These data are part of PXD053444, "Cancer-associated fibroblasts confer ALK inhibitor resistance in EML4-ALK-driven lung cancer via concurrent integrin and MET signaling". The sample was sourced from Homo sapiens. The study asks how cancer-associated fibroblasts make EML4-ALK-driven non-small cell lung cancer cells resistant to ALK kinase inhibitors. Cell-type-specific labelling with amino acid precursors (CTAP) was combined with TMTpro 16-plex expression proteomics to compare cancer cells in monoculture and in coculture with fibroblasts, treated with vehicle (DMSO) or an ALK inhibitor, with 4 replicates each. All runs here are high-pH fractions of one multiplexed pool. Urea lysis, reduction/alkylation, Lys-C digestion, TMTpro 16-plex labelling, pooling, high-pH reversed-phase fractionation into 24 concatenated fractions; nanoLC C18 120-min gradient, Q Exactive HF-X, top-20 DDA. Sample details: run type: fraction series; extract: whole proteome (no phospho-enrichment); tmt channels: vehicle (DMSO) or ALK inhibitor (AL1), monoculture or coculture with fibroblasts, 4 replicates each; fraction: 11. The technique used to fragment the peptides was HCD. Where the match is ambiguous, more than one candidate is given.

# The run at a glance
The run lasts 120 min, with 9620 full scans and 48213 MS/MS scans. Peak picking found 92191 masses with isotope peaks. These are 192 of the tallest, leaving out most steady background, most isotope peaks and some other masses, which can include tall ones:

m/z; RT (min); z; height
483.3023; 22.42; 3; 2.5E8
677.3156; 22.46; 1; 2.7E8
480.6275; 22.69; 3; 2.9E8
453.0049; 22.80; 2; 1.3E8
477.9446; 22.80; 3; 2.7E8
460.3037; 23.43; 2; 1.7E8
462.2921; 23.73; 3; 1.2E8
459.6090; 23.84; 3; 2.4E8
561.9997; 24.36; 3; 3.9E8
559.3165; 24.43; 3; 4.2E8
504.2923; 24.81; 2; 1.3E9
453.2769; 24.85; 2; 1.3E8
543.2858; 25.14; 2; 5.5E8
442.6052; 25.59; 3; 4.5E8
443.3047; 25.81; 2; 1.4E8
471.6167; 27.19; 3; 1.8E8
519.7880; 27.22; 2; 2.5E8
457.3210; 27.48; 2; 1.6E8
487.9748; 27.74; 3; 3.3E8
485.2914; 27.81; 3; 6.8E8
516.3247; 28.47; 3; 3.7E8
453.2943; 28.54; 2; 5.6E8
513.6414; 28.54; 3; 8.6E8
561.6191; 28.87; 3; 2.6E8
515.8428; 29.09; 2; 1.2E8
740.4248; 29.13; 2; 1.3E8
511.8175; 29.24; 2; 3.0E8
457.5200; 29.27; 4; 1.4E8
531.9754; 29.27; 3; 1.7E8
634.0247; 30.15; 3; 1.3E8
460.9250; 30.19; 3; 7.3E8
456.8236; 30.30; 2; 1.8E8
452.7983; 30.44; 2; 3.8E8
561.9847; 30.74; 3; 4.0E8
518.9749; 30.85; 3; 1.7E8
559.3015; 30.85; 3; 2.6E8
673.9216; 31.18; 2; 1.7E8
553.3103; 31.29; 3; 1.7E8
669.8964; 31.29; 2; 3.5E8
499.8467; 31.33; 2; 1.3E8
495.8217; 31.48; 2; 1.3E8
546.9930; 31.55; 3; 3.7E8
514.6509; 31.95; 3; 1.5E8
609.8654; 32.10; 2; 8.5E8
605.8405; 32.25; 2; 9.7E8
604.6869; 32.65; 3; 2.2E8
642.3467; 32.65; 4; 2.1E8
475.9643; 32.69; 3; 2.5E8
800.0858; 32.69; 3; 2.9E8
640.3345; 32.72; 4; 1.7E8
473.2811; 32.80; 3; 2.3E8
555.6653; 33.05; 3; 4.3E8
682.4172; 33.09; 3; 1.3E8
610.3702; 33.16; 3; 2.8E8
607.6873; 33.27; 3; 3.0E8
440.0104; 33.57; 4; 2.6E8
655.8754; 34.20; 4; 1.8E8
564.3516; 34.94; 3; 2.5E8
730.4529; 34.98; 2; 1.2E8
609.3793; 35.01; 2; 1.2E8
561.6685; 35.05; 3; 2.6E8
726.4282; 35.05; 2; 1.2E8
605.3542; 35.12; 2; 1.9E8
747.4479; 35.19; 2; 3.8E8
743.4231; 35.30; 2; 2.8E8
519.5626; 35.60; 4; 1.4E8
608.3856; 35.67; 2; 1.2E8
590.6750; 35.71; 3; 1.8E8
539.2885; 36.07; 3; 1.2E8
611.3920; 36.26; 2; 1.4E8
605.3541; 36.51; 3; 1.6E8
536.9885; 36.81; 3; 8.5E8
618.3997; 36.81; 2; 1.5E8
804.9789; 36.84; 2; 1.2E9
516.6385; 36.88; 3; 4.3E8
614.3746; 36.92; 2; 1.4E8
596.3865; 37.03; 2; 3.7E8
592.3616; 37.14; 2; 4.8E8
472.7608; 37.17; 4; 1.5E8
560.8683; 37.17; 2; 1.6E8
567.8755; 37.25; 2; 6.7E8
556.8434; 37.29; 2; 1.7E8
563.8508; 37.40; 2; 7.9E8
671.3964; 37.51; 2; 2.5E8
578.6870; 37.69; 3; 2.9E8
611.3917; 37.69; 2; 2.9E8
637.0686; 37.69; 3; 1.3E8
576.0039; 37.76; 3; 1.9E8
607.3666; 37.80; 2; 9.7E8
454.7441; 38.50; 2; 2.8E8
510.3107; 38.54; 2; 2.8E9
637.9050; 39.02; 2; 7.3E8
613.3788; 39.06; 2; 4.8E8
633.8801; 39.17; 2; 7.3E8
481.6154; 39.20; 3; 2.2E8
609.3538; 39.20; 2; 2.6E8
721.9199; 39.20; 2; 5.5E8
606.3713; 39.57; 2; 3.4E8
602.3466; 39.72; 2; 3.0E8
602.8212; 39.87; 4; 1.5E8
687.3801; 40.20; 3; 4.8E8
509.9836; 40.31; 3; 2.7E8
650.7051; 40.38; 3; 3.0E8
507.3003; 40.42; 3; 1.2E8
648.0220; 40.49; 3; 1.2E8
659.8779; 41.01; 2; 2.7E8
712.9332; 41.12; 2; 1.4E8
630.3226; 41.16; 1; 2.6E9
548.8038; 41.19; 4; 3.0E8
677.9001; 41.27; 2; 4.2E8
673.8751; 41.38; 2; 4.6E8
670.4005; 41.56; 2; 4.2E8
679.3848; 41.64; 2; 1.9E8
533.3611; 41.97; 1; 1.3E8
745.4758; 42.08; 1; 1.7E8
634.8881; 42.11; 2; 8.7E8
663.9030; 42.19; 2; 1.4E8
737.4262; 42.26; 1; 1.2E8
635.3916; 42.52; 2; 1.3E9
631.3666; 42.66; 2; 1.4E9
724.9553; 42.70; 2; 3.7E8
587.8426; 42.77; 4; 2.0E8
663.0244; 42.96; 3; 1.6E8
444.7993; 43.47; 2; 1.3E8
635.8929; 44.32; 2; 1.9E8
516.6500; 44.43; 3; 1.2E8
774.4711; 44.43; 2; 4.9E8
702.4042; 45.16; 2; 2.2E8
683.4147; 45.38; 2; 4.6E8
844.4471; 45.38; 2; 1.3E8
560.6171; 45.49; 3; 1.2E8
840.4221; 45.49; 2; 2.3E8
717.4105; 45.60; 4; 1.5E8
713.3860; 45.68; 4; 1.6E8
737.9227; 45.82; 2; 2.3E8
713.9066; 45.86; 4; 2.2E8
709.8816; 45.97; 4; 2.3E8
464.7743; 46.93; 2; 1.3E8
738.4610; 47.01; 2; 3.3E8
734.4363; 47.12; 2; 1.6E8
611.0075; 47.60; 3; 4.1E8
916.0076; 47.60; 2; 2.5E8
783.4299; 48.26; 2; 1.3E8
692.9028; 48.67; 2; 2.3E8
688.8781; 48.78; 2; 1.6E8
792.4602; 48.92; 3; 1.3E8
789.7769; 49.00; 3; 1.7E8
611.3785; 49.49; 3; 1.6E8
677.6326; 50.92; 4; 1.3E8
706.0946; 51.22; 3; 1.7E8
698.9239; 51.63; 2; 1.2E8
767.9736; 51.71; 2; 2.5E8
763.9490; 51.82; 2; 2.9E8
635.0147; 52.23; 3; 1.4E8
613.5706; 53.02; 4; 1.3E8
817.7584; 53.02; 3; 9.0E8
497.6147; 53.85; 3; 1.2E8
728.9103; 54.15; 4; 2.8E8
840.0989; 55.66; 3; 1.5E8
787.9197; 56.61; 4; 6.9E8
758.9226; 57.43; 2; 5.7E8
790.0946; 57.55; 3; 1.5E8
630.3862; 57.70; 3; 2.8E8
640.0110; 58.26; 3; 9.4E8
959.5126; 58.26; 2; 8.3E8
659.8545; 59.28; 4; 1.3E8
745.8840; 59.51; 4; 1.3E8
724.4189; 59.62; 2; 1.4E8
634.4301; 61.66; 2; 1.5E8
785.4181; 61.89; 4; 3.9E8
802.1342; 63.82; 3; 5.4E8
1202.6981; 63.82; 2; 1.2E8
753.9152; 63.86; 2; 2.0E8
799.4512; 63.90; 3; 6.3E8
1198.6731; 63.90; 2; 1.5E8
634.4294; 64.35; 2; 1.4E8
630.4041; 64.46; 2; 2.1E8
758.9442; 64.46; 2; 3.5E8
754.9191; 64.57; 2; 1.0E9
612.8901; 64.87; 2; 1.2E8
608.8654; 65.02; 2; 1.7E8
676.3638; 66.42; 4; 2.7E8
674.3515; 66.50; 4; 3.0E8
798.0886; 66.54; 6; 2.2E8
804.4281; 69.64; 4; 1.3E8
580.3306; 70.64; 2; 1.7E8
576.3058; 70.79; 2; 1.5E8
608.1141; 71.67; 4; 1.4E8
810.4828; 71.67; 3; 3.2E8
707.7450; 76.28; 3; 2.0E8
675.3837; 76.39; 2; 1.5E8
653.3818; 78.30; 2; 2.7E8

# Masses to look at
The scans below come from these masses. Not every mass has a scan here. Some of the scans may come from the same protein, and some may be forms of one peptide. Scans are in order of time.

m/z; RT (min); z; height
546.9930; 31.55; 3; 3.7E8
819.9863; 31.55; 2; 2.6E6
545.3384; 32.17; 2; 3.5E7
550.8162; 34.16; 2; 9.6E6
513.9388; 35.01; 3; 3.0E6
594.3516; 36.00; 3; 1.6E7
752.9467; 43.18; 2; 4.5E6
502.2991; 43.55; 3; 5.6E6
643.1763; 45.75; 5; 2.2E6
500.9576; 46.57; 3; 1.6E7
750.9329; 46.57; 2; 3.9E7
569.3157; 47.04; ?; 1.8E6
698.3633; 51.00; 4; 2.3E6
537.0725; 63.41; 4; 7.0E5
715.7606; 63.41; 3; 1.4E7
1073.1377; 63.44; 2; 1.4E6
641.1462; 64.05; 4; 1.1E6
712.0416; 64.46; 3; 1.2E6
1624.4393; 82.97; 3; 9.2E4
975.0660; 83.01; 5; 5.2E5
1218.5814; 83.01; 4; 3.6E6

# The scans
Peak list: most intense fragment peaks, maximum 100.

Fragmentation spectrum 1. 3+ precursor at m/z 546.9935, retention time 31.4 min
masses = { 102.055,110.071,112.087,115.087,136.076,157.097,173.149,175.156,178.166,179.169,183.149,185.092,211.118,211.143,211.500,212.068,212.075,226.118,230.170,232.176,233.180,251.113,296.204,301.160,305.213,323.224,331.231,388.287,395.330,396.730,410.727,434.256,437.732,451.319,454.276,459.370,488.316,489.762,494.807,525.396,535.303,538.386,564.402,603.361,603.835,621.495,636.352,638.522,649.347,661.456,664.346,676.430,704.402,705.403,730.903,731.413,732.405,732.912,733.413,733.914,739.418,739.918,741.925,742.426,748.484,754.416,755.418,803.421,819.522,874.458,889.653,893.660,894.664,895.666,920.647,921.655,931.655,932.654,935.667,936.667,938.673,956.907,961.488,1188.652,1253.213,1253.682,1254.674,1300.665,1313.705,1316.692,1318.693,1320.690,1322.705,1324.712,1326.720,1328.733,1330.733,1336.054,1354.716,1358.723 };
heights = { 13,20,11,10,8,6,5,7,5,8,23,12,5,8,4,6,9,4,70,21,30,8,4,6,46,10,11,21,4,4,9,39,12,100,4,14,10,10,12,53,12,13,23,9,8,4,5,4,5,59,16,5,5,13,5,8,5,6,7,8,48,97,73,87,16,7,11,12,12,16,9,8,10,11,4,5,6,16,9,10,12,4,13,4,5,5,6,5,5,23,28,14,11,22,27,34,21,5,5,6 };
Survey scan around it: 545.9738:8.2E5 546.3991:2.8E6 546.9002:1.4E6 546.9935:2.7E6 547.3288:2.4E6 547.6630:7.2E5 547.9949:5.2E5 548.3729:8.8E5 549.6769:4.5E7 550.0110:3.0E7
Assignment: (+304.21)-ETERASPIK(+304.21)
Probability correct: 99%
Other contenders: none
Fragment matches:
451.319 y1
564.402 y2
661.456 y3
331.231 y3^2+
748.484 y4
819.522 y5
488.316 y6^2+
603.361 y8^2+
434.256 b1
535.303 b2
664.346 b3
410.727 b4^2+
489.762 b6^2+
1188.652 b8
803.421 b4-17
874.458 b5-17
437.732 b5-17^2+
961.488 b6-17
636.352 a3
102.055 imm. E
112.087 imm. R-17
305.213 cleaved tag

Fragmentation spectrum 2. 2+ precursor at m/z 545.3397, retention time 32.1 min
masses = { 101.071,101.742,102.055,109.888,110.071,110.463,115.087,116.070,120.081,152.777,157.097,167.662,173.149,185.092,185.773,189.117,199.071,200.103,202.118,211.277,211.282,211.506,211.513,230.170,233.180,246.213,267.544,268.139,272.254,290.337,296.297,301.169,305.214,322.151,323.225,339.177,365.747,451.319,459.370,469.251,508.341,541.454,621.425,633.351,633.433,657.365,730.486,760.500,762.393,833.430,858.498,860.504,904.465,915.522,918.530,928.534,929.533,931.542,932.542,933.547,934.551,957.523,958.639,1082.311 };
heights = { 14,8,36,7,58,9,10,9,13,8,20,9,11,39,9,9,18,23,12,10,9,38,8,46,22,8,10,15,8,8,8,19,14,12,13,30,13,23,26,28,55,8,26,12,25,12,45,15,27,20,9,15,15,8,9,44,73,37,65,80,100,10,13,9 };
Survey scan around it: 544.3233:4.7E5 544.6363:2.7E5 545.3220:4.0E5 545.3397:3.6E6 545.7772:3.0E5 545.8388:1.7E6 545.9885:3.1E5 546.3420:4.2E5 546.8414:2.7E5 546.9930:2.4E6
Assignment: (+42.01)-AAQRLGK(+304.21)
Probability correct: 90%
Other contenders: none
Fragment matches:
451.319 y1
508.341 y2
621.425 y3
185.092 b2
469.251 b4
760.500 y4-17
157.097 a2
101.071 imm. Q
305.214 cleaved tag

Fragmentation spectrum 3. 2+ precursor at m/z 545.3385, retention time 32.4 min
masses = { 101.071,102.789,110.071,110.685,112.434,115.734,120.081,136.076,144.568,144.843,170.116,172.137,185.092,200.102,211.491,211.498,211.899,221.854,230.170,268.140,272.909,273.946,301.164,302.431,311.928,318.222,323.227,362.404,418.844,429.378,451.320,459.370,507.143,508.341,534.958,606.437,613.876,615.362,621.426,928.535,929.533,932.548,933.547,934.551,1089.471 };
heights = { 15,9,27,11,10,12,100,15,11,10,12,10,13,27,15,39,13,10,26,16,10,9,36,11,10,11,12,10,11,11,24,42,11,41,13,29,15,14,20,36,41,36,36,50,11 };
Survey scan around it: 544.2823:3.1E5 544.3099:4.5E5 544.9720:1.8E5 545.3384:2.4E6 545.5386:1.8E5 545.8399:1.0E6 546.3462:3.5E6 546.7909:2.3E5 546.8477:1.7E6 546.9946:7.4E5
The same precursor as scan 2 and at about the same time. Recurring here: that scan's b2, y1, y2 and y3.
Assignment: (+42.01)-AAQRLGK(+304.21)
Probability correct: 90%
Other contenders: none
Fragment matches:
451.320 y1
508.341 y2
621.426 y3
185.092 b2
101.071 imm. Q

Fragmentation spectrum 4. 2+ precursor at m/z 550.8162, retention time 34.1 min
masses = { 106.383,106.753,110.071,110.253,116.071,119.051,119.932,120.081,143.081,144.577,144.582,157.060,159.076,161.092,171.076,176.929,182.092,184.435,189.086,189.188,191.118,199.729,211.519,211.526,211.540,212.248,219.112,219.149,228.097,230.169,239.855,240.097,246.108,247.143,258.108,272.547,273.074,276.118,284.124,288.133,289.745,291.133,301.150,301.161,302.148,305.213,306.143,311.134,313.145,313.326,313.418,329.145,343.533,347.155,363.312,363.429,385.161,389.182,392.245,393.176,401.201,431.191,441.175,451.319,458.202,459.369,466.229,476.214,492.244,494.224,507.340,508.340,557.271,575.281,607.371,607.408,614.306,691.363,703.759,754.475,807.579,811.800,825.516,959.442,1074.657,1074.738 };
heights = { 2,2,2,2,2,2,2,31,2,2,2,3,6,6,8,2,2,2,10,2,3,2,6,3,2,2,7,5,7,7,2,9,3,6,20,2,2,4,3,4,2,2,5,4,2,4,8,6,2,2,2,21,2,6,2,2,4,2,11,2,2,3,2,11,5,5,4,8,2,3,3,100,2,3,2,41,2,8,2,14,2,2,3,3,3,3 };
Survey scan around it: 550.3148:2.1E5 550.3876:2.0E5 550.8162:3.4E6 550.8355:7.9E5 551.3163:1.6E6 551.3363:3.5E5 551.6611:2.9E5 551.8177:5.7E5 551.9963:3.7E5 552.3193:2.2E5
Assignment: TSSAFVGK(+304.21)
Probability correct: 99%
Other contenders: none
Fragment matches:
451.319 y1
508.340 y2
607.408 y3
754.475 y4
825.516 y5
189.086 b2
276.118 b3
347.155 b4
494.224 b5
171.076 b2-18
258.108 b3-18
329.145 b4-18
476.214 b5-18
575.281 b6-18
161.092 a2
466.229 a5
159.076 internal SA
191.118 internal AF-28
219.112 internal AF
219.149 internal FV-28
228.097 internal SSA-18
246.108 internal SSA
247.143 internal FV
288.133 internal SAF-18
306.143 internal SAF
393.176 internal SSAF
120.081 imm. F
305.213 cleaved tag

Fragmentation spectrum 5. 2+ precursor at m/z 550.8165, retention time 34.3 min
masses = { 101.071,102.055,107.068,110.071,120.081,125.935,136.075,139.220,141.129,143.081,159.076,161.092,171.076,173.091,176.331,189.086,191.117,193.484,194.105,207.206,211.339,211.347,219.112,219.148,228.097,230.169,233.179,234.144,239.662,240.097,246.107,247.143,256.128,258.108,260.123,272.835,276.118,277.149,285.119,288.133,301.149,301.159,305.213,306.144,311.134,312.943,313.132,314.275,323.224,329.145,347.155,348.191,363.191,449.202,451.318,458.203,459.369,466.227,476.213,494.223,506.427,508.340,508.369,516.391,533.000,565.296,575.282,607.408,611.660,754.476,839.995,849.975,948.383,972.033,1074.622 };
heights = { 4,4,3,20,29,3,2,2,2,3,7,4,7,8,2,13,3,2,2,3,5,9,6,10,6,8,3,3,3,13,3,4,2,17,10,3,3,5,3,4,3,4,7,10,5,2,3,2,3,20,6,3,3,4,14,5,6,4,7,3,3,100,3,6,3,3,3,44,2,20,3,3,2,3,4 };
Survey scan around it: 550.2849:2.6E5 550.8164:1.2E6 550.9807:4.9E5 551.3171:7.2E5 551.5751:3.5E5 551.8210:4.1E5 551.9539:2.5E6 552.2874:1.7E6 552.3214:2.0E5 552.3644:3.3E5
The same precursor as scan 4 and at about the same time. Shared peaks include that scan's b2, b3, b4, b5, y1, y2, y3 and y4.
Assignment: TSSAFVGK(+304.21)
Probability correct: 99%
Other contenders: none
Fragment matches:
451.318 y1
508.340 y2
607.408 y3
754.476 y4
189.086 b2
276.118 b3
347.155 b4
494.223 b5
171.076 b2-18
258.108 b3-18
329.145 b4-18
476.213 b5-18
575.282 b6-18
161.092 a2
466.227 a5
159.076 internal SA
191.117 internal AF-28
219.112 internal AF
219.148 internal FV-28
228.097 internal SSA-18
246.107 internal SSA
247.143 internal FV
288.133 internal SAF-18
306.144 internal SAF
120.081 imm. F
305.213 cleaved tag

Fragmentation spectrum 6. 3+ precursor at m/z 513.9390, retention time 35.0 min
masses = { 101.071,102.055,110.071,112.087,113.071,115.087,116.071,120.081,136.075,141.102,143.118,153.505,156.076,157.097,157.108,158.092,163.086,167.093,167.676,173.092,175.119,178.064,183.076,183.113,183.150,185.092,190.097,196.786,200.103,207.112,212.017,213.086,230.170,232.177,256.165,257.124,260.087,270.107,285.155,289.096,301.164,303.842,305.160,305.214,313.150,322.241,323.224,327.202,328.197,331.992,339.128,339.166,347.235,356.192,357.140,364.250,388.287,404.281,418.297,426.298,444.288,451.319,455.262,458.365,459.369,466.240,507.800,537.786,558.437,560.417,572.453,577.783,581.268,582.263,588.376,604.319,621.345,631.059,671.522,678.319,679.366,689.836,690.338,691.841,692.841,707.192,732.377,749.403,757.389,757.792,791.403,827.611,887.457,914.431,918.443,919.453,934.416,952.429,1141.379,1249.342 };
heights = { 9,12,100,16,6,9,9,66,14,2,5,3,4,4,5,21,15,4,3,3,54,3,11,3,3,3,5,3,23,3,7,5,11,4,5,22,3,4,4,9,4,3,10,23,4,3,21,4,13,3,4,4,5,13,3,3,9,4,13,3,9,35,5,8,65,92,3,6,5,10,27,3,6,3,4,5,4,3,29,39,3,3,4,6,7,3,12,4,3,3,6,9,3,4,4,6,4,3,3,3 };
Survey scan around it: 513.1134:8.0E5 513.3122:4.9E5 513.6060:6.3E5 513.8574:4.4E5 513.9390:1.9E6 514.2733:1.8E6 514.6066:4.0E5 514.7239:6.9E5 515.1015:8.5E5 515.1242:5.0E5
Assignment: (+304.21)-RC(+57.02)QLPDGSFR
Probability correct: 99%
Other contenders: none
Fragment matches:
175.119 y1
466.240 y4
581.268 y5
678.319 y6
791.403 y7
919.453 y8
621.345 b2
749.403 b3
537.786 b6^2+
157.108 y1-18
158.092 y1-17
305.160 y2-17
604.319 b2-17
732.377 b3-17
260.087 internal DGS
270.107 internal PDG
357.140 internal PDGS
101.071 imm. Q
112.087 imm. R-17
120.081 imm. F
305.214 cleaved tag

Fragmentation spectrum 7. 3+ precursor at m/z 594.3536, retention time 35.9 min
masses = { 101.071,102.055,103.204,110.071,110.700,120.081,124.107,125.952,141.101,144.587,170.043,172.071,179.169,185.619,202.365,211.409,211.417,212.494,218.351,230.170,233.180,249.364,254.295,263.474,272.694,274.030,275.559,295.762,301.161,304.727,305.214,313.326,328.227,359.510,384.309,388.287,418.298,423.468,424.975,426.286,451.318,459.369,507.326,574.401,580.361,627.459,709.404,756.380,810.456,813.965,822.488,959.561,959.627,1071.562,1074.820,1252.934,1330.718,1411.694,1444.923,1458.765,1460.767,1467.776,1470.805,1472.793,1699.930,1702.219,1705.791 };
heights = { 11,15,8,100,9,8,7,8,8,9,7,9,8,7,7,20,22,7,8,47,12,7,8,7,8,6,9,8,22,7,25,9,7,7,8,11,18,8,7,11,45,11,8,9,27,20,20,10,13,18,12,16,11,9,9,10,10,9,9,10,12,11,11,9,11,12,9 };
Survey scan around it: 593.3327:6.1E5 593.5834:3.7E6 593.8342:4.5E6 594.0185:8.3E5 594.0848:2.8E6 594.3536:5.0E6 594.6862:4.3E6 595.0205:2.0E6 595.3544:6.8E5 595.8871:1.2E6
Assignment: (+304.21)-IRQQEIEEK(+304.21)
Probability correct: 99%
Other contenders: none
Fragment matches:
451.318 y1
580.361 y2
709.404 y3
822.488 y4
418.298 b1
574.401 b2
959.561 b5
1330.718 b8
101.071 imm. Q
102.055 imm. E
305.214 cleaved tag

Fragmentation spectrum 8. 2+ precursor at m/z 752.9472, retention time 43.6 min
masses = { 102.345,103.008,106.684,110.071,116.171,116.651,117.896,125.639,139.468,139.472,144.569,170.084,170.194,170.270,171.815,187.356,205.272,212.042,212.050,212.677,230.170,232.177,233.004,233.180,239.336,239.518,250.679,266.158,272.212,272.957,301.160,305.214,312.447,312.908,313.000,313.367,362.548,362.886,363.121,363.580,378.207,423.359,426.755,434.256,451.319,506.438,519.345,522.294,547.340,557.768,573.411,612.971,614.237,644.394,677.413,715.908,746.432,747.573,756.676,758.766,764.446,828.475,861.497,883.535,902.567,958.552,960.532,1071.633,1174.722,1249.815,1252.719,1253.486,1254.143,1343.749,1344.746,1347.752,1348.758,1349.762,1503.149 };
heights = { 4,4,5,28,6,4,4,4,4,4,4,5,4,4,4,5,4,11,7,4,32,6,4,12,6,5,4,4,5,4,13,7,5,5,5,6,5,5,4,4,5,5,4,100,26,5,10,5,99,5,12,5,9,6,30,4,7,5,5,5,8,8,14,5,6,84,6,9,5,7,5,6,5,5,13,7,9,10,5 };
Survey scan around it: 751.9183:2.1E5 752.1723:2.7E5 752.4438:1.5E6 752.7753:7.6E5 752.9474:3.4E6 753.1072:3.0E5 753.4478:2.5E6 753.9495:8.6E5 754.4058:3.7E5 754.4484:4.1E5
Assignment: (+304.21)-ELPPSPEK(+304.21)
Probability correct: 99%
Other contenders: none
Fragment matches:
451.319 y1
677.413 y3
764.446 y4
861.497 y5
958.552 y6
1071.633 y7
434.256 b1
547.340 b2
644.394 b3
828.475 b5
746.432 y4-18
519.345 a2
305.214 cleaved tag

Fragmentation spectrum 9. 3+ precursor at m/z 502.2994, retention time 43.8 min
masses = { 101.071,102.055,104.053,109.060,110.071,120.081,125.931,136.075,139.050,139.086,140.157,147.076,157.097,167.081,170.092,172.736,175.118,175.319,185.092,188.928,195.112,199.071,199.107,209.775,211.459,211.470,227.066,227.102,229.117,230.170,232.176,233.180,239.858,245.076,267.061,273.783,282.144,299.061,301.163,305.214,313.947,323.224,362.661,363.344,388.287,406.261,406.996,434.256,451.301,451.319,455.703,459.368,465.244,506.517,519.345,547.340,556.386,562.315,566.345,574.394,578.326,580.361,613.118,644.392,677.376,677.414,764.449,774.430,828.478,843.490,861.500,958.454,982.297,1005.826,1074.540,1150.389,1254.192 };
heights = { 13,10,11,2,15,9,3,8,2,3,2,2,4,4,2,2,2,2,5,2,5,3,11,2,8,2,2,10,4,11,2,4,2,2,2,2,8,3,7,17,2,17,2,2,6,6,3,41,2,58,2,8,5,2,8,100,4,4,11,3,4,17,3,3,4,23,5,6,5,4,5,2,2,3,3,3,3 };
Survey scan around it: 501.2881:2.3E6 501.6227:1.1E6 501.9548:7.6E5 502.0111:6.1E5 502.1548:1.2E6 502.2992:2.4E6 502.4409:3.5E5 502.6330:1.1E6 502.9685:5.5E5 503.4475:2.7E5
The same neutral mass as scan 8, in a different charge state and at about the same time. The peaks in common include that scan's b1, b2, b3, b5, y1, y3, y4 and y5.
Assignment: (+304.21)-ELPPSPEK(+304.21)
Probability correct: 99%
Other contenders: none
Fragment matches:
451.319 y1
580.361 y2
677.414 y3
764.449 y4
861.500 y5
434.256 b1
547.340 b2
644.392 b3
828.478 b5
843.490 y5-18
406.261 a1
519.345 a2
157.097 internal PS-28
167.081 internal PS-18
185.092 internal PS
195.112 internal PP
199.107 internal PE-28
227.102 internal PE
282.144 internal PPS
102.055 imm. E
305.214 cleaved tag

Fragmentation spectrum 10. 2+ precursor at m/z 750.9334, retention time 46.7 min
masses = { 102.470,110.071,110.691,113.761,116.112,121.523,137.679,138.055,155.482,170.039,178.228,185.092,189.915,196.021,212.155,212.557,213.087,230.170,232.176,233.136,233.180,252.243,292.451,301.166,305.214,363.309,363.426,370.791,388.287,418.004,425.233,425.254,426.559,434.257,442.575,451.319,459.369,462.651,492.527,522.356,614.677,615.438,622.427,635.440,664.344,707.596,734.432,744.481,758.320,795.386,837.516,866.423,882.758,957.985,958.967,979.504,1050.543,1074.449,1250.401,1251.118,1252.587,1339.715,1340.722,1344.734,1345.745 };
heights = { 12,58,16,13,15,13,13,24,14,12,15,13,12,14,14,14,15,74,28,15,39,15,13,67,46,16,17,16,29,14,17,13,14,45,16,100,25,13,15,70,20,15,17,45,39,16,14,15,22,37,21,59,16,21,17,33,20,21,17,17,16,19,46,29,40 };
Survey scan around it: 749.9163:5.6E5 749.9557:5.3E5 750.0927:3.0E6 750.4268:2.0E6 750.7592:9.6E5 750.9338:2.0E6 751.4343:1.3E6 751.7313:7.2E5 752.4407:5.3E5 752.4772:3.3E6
Assignment: (+304.21)-ETEMALAK(+304.21)
Probability correct: 99%
Other contenders: none
Fragment matches:
451.319 y1
522.356 y2
635.440 y3
837.516 y5
434.257 b1
664.344 b3
795.386 b4
866.423 b5
979.504 b6
1050.543 b7
305.214 cleaved tag

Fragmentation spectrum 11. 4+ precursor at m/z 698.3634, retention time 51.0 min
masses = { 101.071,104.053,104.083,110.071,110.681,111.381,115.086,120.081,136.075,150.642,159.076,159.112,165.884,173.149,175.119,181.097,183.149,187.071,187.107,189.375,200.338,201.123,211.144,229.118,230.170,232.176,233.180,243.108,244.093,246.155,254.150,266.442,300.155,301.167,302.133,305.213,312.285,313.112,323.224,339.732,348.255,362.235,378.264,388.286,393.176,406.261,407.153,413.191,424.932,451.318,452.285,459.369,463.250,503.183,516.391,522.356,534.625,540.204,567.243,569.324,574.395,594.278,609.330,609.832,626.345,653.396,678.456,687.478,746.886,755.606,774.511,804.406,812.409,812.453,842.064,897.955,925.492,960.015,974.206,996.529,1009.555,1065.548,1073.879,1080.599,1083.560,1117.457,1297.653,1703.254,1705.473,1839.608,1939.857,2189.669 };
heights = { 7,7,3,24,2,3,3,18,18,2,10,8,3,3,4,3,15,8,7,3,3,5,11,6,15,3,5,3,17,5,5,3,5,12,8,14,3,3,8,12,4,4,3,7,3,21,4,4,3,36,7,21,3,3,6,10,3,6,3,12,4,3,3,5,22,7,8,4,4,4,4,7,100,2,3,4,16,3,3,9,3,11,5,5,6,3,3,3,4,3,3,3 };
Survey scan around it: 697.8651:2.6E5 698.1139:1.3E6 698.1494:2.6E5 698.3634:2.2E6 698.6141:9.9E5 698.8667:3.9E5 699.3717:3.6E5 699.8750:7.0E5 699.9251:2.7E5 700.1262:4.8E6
Assignment: (+304.21)-TYGADLASVDFQHASEDARK(+304.21) with an M+1 precursor
Probability correct: 99%
Other contenders: none
Fragment matches:
451.318 y1
678.456 y3
339.732 y3^2+
1009.555 y6
1080.599 y7
609.330 y8^2+
746.886 y10^2+
804.406 y11^2+
406.261 b1
569.324 b2
626.345 b3
812.409 b5
925.492 b6
996.529 b7
1083.560 b8
1297.653 b10
1065.548 b8-18
378.264 a1
159.076 internal AS
159.112 internal SV-28
187.071 internal AD
187.107 internal SV
201.123 internal DL-28
229.118 internal DL
244.093 internal GAD
300.155 internal ADL
302.133 internal SVD
407.153 internal YGAD
413.191 internal FQH
101.071 imm. Q
110.071 imm. H
120.081 imm. F
136.075 imm. Y
305.213 cleaved tag
609.832 y8^2+ isotope

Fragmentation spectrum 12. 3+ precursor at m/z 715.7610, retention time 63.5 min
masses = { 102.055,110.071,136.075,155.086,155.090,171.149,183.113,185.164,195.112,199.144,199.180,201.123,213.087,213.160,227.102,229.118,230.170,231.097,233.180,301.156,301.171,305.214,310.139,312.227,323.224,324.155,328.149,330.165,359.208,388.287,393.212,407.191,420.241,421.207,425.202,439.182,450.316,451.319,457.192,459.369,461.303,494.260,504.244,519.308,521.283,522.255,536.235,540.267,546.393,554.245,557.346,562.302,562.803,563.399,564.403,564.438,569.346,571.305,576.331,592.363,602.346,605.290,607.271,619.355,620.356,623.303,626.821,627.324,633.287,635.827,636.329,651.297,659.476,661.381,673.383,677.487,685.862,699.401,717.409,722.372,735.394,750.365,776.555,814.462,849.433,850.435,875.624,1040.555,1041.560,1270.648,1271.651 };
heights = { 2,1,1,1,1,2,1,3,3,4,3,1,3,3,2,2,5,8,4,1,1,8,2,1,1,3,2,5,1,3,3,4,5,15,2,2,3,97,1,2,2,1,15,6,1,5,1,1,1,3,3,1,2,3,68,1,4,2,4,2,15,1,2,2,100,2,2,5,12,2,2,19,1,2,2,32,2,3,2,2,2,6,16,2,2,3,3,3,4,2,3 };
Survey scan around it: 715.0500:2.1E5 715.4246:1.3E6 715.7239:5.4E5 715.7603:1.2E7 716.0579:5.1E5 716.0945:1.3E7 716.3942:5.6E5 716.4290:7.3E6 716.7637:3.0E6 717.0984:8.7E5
Assignment: (+304.21)-DVTPPPETEVVLIK(+304.21)
Probability correct: 99%
Other contenders: none
Fragment matches:
451.319 y1
564.403 y2
677.487 y3
776.555 y4
875.624 y5
420.241 b1
519.308 b2
620.356 b3
717.409 b4
814.462 b5
1040.555 b7
1270.648 b9
546.393 y2-18
659.476 y3-18
602.346 b3-18
699.401 b4-18
592.363 a3
171.149 internal VV-28
183.113 internal VT-18
185.164 internal VL-28
195.112 internal PP
199.144 internal VV
201.123 internal VT
213.087 internal ET-18
213.160 internal VL
227.102 internal PE
229.118 internal EV
231.097 internal ET
310.139 internal PET-18
312.227 internal VVL
324.155 internal PPE
328.149 internal PET
330.165 internal TEV
393.212 internal TPPP
421.207 internal PPPE
425.202 internal PPET
457.192 internal PETE
522.255 internal PPPET
554.245 internal PPETE
651.297 internal PPPETE
102.055 imm. E
305.214 cleaved tag
1041.560 b7 isotope

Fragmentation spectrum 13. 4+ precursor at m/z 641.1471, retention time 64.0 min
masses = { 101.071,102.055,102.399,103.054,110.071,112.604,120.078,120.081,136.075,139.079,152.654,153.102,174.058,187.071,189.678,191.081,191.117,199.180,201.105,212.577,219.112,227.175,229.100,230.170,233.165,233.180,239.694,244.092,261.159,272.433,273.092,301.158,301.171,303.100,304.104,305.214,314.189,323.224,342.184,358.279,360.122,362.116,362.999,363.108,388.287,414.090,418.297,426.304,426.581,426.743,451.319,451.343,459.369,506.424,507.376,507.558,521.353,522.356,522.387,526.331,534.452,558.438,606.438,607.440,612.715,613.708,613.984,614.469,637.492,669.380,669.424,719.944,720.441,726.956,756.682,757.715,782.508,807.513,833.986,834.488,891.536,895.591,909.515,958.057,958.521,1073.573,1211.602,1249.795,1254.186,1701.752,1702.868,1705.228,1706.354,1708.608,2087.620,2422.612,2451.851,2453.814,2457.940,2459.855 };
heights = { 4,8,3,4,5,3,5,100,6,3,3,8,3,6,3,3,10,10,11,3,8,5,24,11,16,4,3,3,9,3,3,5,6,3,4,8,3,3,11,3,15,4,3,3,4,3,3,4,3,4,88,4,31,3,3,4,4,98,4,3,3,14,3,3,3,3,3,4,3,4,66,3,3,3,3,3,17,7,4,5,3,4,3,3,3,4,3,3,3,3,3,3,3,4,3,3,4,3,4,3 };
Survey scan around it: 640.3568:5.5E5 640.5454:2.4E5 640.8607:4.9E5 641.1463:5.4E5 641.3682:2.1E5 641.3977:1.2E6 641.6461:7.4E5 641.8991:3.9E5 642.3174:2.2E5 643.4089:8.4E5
Assignment: (+304.21)-ARLREAGLAPVPMIIFAK(+304.21)
Probability correct: 90%
Other contenders: none
Fragment matches:
451.319 y1
522.356 y2
669.424 y3
782.508 y4
895.591 y5
323.224 b3^2+
719.944 b11^2+
833.986 b13^2+
191.117 internal FA-28
199.180 internal II-28
201.105 internal PM-28
219.112 internal FA
227.175 internal II
229.100 internal PM
233.165 internal IF-28
261.159 internal IF
342.184 internal PMI
102.055 imm. E
120.081 imm. F
305.214 cleaved tag
720.441 b11^2+ isotope
834.488 b13^2+ isotope

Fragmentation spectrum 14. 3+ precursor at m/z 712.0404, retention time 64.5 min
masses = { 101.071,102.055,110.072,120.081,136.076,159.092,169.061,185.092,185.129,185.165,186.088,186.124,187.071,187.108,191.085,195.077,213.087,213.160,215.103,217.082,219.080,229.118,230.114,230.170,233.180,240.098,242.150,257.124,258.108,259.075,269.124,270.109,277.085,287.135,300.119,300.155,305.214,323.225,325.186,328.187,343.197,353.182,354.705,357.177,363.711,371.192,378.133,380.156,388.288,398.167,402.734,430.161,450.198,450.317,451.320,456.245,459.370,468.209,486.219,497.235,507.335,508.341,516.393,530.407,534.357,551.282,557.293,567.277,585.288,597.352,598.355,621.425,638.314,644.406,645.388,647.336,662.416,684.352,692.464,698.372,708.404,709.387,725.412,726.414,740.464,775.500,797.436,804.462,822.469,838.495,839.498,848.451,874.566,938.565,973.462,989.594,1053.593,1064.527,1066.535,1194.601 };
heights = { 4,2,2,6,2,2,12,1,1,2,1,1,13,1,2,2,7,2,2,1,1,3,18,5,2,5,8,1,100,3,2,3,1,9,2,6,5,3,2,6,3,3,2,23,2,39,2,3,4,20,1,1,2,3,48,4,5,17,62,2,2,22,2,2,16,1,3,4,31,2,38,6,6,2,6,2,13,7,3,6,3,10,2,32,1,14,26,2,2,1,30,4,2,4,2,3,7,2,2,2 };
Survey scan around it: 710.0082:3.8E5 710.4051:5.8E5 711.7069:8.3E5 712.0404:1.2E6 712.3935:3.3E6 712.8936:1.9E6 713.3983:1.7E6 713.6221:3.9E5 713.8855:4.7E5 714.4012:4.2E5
Assignment: (+304.21)-DMSPLSETEM(+15.99)ALGK(+304.21) with an M+1 precursor
Probability correct: 99%
Other contenders: none
Fragment matches:
451.320 y1
508.341 y2
621.425 y3
692.464 y4
839.498 y5
551.282 b2
638.314 b3
848.451 b5
1064.527 b7
775.500 y5-64
822.469 y5-17
102.055 imm. E
305.214 cleaved tag

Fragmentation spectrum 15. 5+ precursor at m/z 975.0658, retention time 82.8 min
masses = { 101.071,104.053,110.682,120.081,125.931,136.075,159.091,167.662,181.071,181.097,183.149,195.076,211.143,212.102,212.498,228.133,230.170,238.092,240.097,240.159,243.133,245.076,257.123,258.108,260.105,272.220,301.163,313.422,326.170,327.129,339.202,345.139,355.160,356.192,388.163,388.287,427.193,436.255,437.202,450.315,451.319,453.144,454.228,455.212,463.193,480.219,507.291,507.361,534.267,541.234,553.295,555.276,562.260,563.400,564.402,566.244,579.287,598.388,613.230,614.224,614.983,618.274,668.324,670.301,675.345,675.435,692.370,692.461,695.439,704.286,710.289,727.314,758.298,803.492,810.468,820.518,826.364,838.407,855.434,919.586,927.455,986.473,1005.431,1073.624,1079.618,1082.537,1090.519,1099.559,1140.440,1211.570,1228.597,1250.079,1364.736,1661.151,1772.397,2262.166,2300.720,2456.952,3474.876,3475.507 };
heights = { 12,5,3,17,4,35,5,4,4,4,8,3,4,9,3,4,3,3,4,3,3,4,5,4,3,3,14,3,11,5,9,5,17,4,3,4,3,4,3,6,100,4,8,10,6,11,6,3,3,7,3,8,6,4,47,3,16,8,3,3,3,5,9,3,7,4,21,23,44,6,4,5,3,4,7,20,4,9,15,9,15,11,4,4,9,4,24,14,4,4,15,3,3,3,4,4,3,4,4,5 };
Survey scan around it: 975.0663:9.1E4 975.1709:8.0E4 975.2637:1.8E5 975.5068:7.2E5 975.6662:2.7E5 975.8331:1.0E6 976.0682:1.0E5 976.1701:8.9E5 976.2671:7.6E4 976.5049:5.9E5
Assignment: (+304.21)-MAYQEYPNSQNWPEDTNFC(+57.02)FQPEQVVDPIQTDPFK(+304.21)
Probability correct: 90%
Other contenders: none
Fragment matches:
451.319 y1
598.388 y2
695.439 y3
810.468 y4
1364.736 y9
436.255 b1
507.291 b2
927.455 b5
1090.519 b6
326.170 internal DPI
327.129 internal QTD-18
339.202 internal PIQ
345.139 internal QTD
355.160 internal QPE
427.193 internal PNSQ
454.228 internal PEQV
541.234 internal PNSQN
553.295 internal PEQVV
555.276 internal PIQTD
668.324 internal PEQVVD
704.286 internal PEDTNF
727.314 internal PNSQNW
101.071 imm. Q
104.053 imm. M
120.081 imm. F
136.075 imm. Y
159.091 imm. W

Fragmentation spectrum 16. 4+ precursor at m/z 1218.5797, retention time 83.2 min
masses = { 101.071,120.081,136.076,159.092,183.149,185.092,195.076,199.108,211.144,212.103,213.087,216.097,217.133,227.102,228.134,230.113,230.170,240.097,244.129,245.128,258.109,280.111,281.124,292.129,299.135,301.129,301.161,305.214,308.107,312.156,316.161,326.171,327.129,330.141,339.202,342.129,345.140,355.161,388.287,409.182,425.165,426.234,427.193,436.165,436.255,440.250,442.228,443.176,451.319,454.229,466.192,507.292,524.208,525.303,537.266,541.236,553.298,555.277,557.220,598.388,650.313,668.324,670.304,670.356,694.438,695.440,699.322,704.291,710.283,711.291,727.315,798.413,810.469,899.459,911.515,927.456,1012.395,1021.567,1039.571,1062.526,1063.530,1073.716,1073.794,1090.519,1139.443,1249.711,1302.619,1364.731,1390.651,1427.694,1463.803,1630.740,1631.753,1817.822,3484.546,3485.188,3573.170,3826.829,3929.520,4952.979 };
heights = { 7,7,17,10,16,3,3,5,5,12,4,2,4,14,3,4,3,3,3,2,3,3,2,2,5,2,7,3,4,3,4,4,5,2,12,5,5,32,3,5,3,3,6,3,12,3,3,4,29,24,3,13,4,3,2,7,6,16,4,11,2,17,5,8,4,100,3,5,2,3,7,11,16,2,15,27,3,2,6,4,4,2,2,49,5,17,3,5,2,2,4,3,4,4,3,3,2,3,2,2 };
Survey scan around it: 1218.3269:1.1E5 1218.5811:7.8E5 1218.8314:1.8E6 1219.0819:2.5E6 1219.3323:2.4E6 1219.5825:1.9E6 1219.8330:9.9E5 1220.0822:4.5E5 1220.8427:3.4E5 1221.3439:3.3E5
The same neutral mass as scan 15, in a different charge state and at about the same time. Recurring here: scan 15's b2, b5, b6, y1, y2, y3, y4 and y9.
Assignment: (+304.21)-MAYQEYPNSQNWPEDTNFC(+57.02)FQPEQVVDPIQTDPFK(+304.21)
Probability correct: 90%
Other contenders: none
Fragment matches:
451.319 y1
598.388 y2
695.440 y3
810.469 y4
911.515 y5
1039.571 y6
1249.711 y8
1364.731 y9
1463.803 y10
436.255 b1
507.292 b2
670.356 b3
798.413 b4
927.456 b5
1090.519 b6
1630.740 b11
1021.567 y6-18
899.459 a5
1062.526 a6
183.149 internal PI-28
185.092 internal DP-28
199.108 internal PE-28
211.144 internal PI
212.103 internal PN
213.087 internal DP
216.097 internal SQ
217.133 internal PF-28
227.102 internal PE
228.134 internal QV
230.113 internal QT
240.097 internal QE-18
245.128 internal PF
258.109 internal QE
280.111 internal FC(+57.02)-28
281.124 internal PNS-18
292.129 internal YQ
299.135 internal PNS
301.129 internal NW
308.107 internal FC(+57.02)
312.156 internal VDP
326.171 internal DPI
327.129 internal QTD-18
330.141 internal NSQ
339.202 internal PIQ
342.129 internal PED
345.140 internal QTD
355.161 internal QPE
427.193 internal PNSQ
436.165 internal C(+57.02)FQ
440.250 internal PIQT
442.228 internal QVVD
443.176 internal PEDT
454.229 internal PEQV
541.236 internal PNSQN
553.298 internal PEQVV
555.277 internal PIQTD
557.220 internal PEDTN
668.324 internal PEQVVD
704.291 internal PEDTNF
727.315 internal PNSQNW
101.071 imm. Q
120.081 imm. F
136.076 imm. Y
159.092 imm. W
305.214 cleaved tag
1063.530 a6 isotope
1631.753 b11 isotope

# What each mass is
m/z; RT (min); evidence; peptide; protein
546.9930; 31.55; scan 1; (+304.21)-ETERASPIK(+304.21); MAP4
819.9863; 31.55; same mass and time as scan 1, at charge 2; (+304.21)-ETERASPIK(+304.21); MAP4
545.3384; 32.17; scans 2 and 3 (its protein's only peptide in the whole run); (+42.01)-AAQRLGK(+304.21); PPP1R14A (rests on one peptide)
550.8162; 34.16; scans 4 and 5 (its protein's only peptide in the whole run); TSSAFVGK(+304.21); PSMD1 (rests on one peptide)
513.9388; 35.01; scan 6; (+304.21)-RC(+57.02)QLPDGSFR; SNRNP200
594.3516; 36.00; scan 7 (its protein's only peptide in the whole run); (+304.21)-IRQQEIEEK(+304.21); ARGLU1 (rests on one peptide)
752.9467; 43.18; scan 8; (+304.21)-ELPPSPEK(+304.21); MAP4
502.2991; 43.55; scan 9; (+304.21)-ELPPSPEK(+304.21); MAP4
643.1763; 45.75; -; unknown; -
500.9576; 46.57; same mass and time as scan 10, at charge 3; (+304.21)-ETEMALAK(+304.21); MAP4
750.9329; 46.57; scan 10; (+304.21)-ETEMALAK(+304.21); MAP4
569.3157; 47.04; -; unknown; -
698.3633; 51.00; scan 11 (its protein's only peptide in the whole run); (+304.21)-TYGADLASVDFQHASEDARK(+304.21) with an M+1 precursor; SERPINB1 (rests on one peptide)
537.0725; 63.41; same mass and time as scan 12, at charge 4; (+304.21)-DVTPPPETEVVLIK(+304.21); MAP4
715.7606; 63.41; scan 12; (+304.21)-DVTPPPETEVVLIK(+304.21); MAP4
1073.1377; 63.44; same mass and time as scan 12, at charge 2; (+304.21)-DVTPPPETEVVLIK(+304.21); MAP4
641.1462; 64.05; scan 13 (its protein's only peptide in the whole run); (+304.21)-ARLREAGLAPVPMIIFAK(+304.21); UROD (rests on one peptide)
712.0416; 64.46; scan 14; (+304.21)-DMSPLSETEM(+15.99)ALGK(+304.21) with an M+1 precursor; MAP4
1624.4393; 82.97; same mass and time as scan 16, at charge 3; (+304.21)-MAYQEYPNSQNWPEDTNFC(+57.02)FQPEQVVDPIQTDPFK(+304.21); MAP4
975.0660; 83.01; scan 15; (+304.21)-MAYQEYPNSQNWPEDTNFC(+57.02)FQPEQVVDPIQTDPFK(+304.21); MAP4
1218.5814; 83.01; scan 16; (+304.21)-MAYQEYPNSQNWPEDTNFC(+57.02)FQPEQVVDPIQTDPFK(+304.21); MAP4

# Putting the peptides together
- Scans 1, 8, 9, 10, 12, 14, 15 and 16: 6 peptides of Microtubule-associated protein 4 (MAP4, P27816). These scans cover residues 108-142, 255-262, 353-361, 505-532 and 692-699 of its 1152 residues.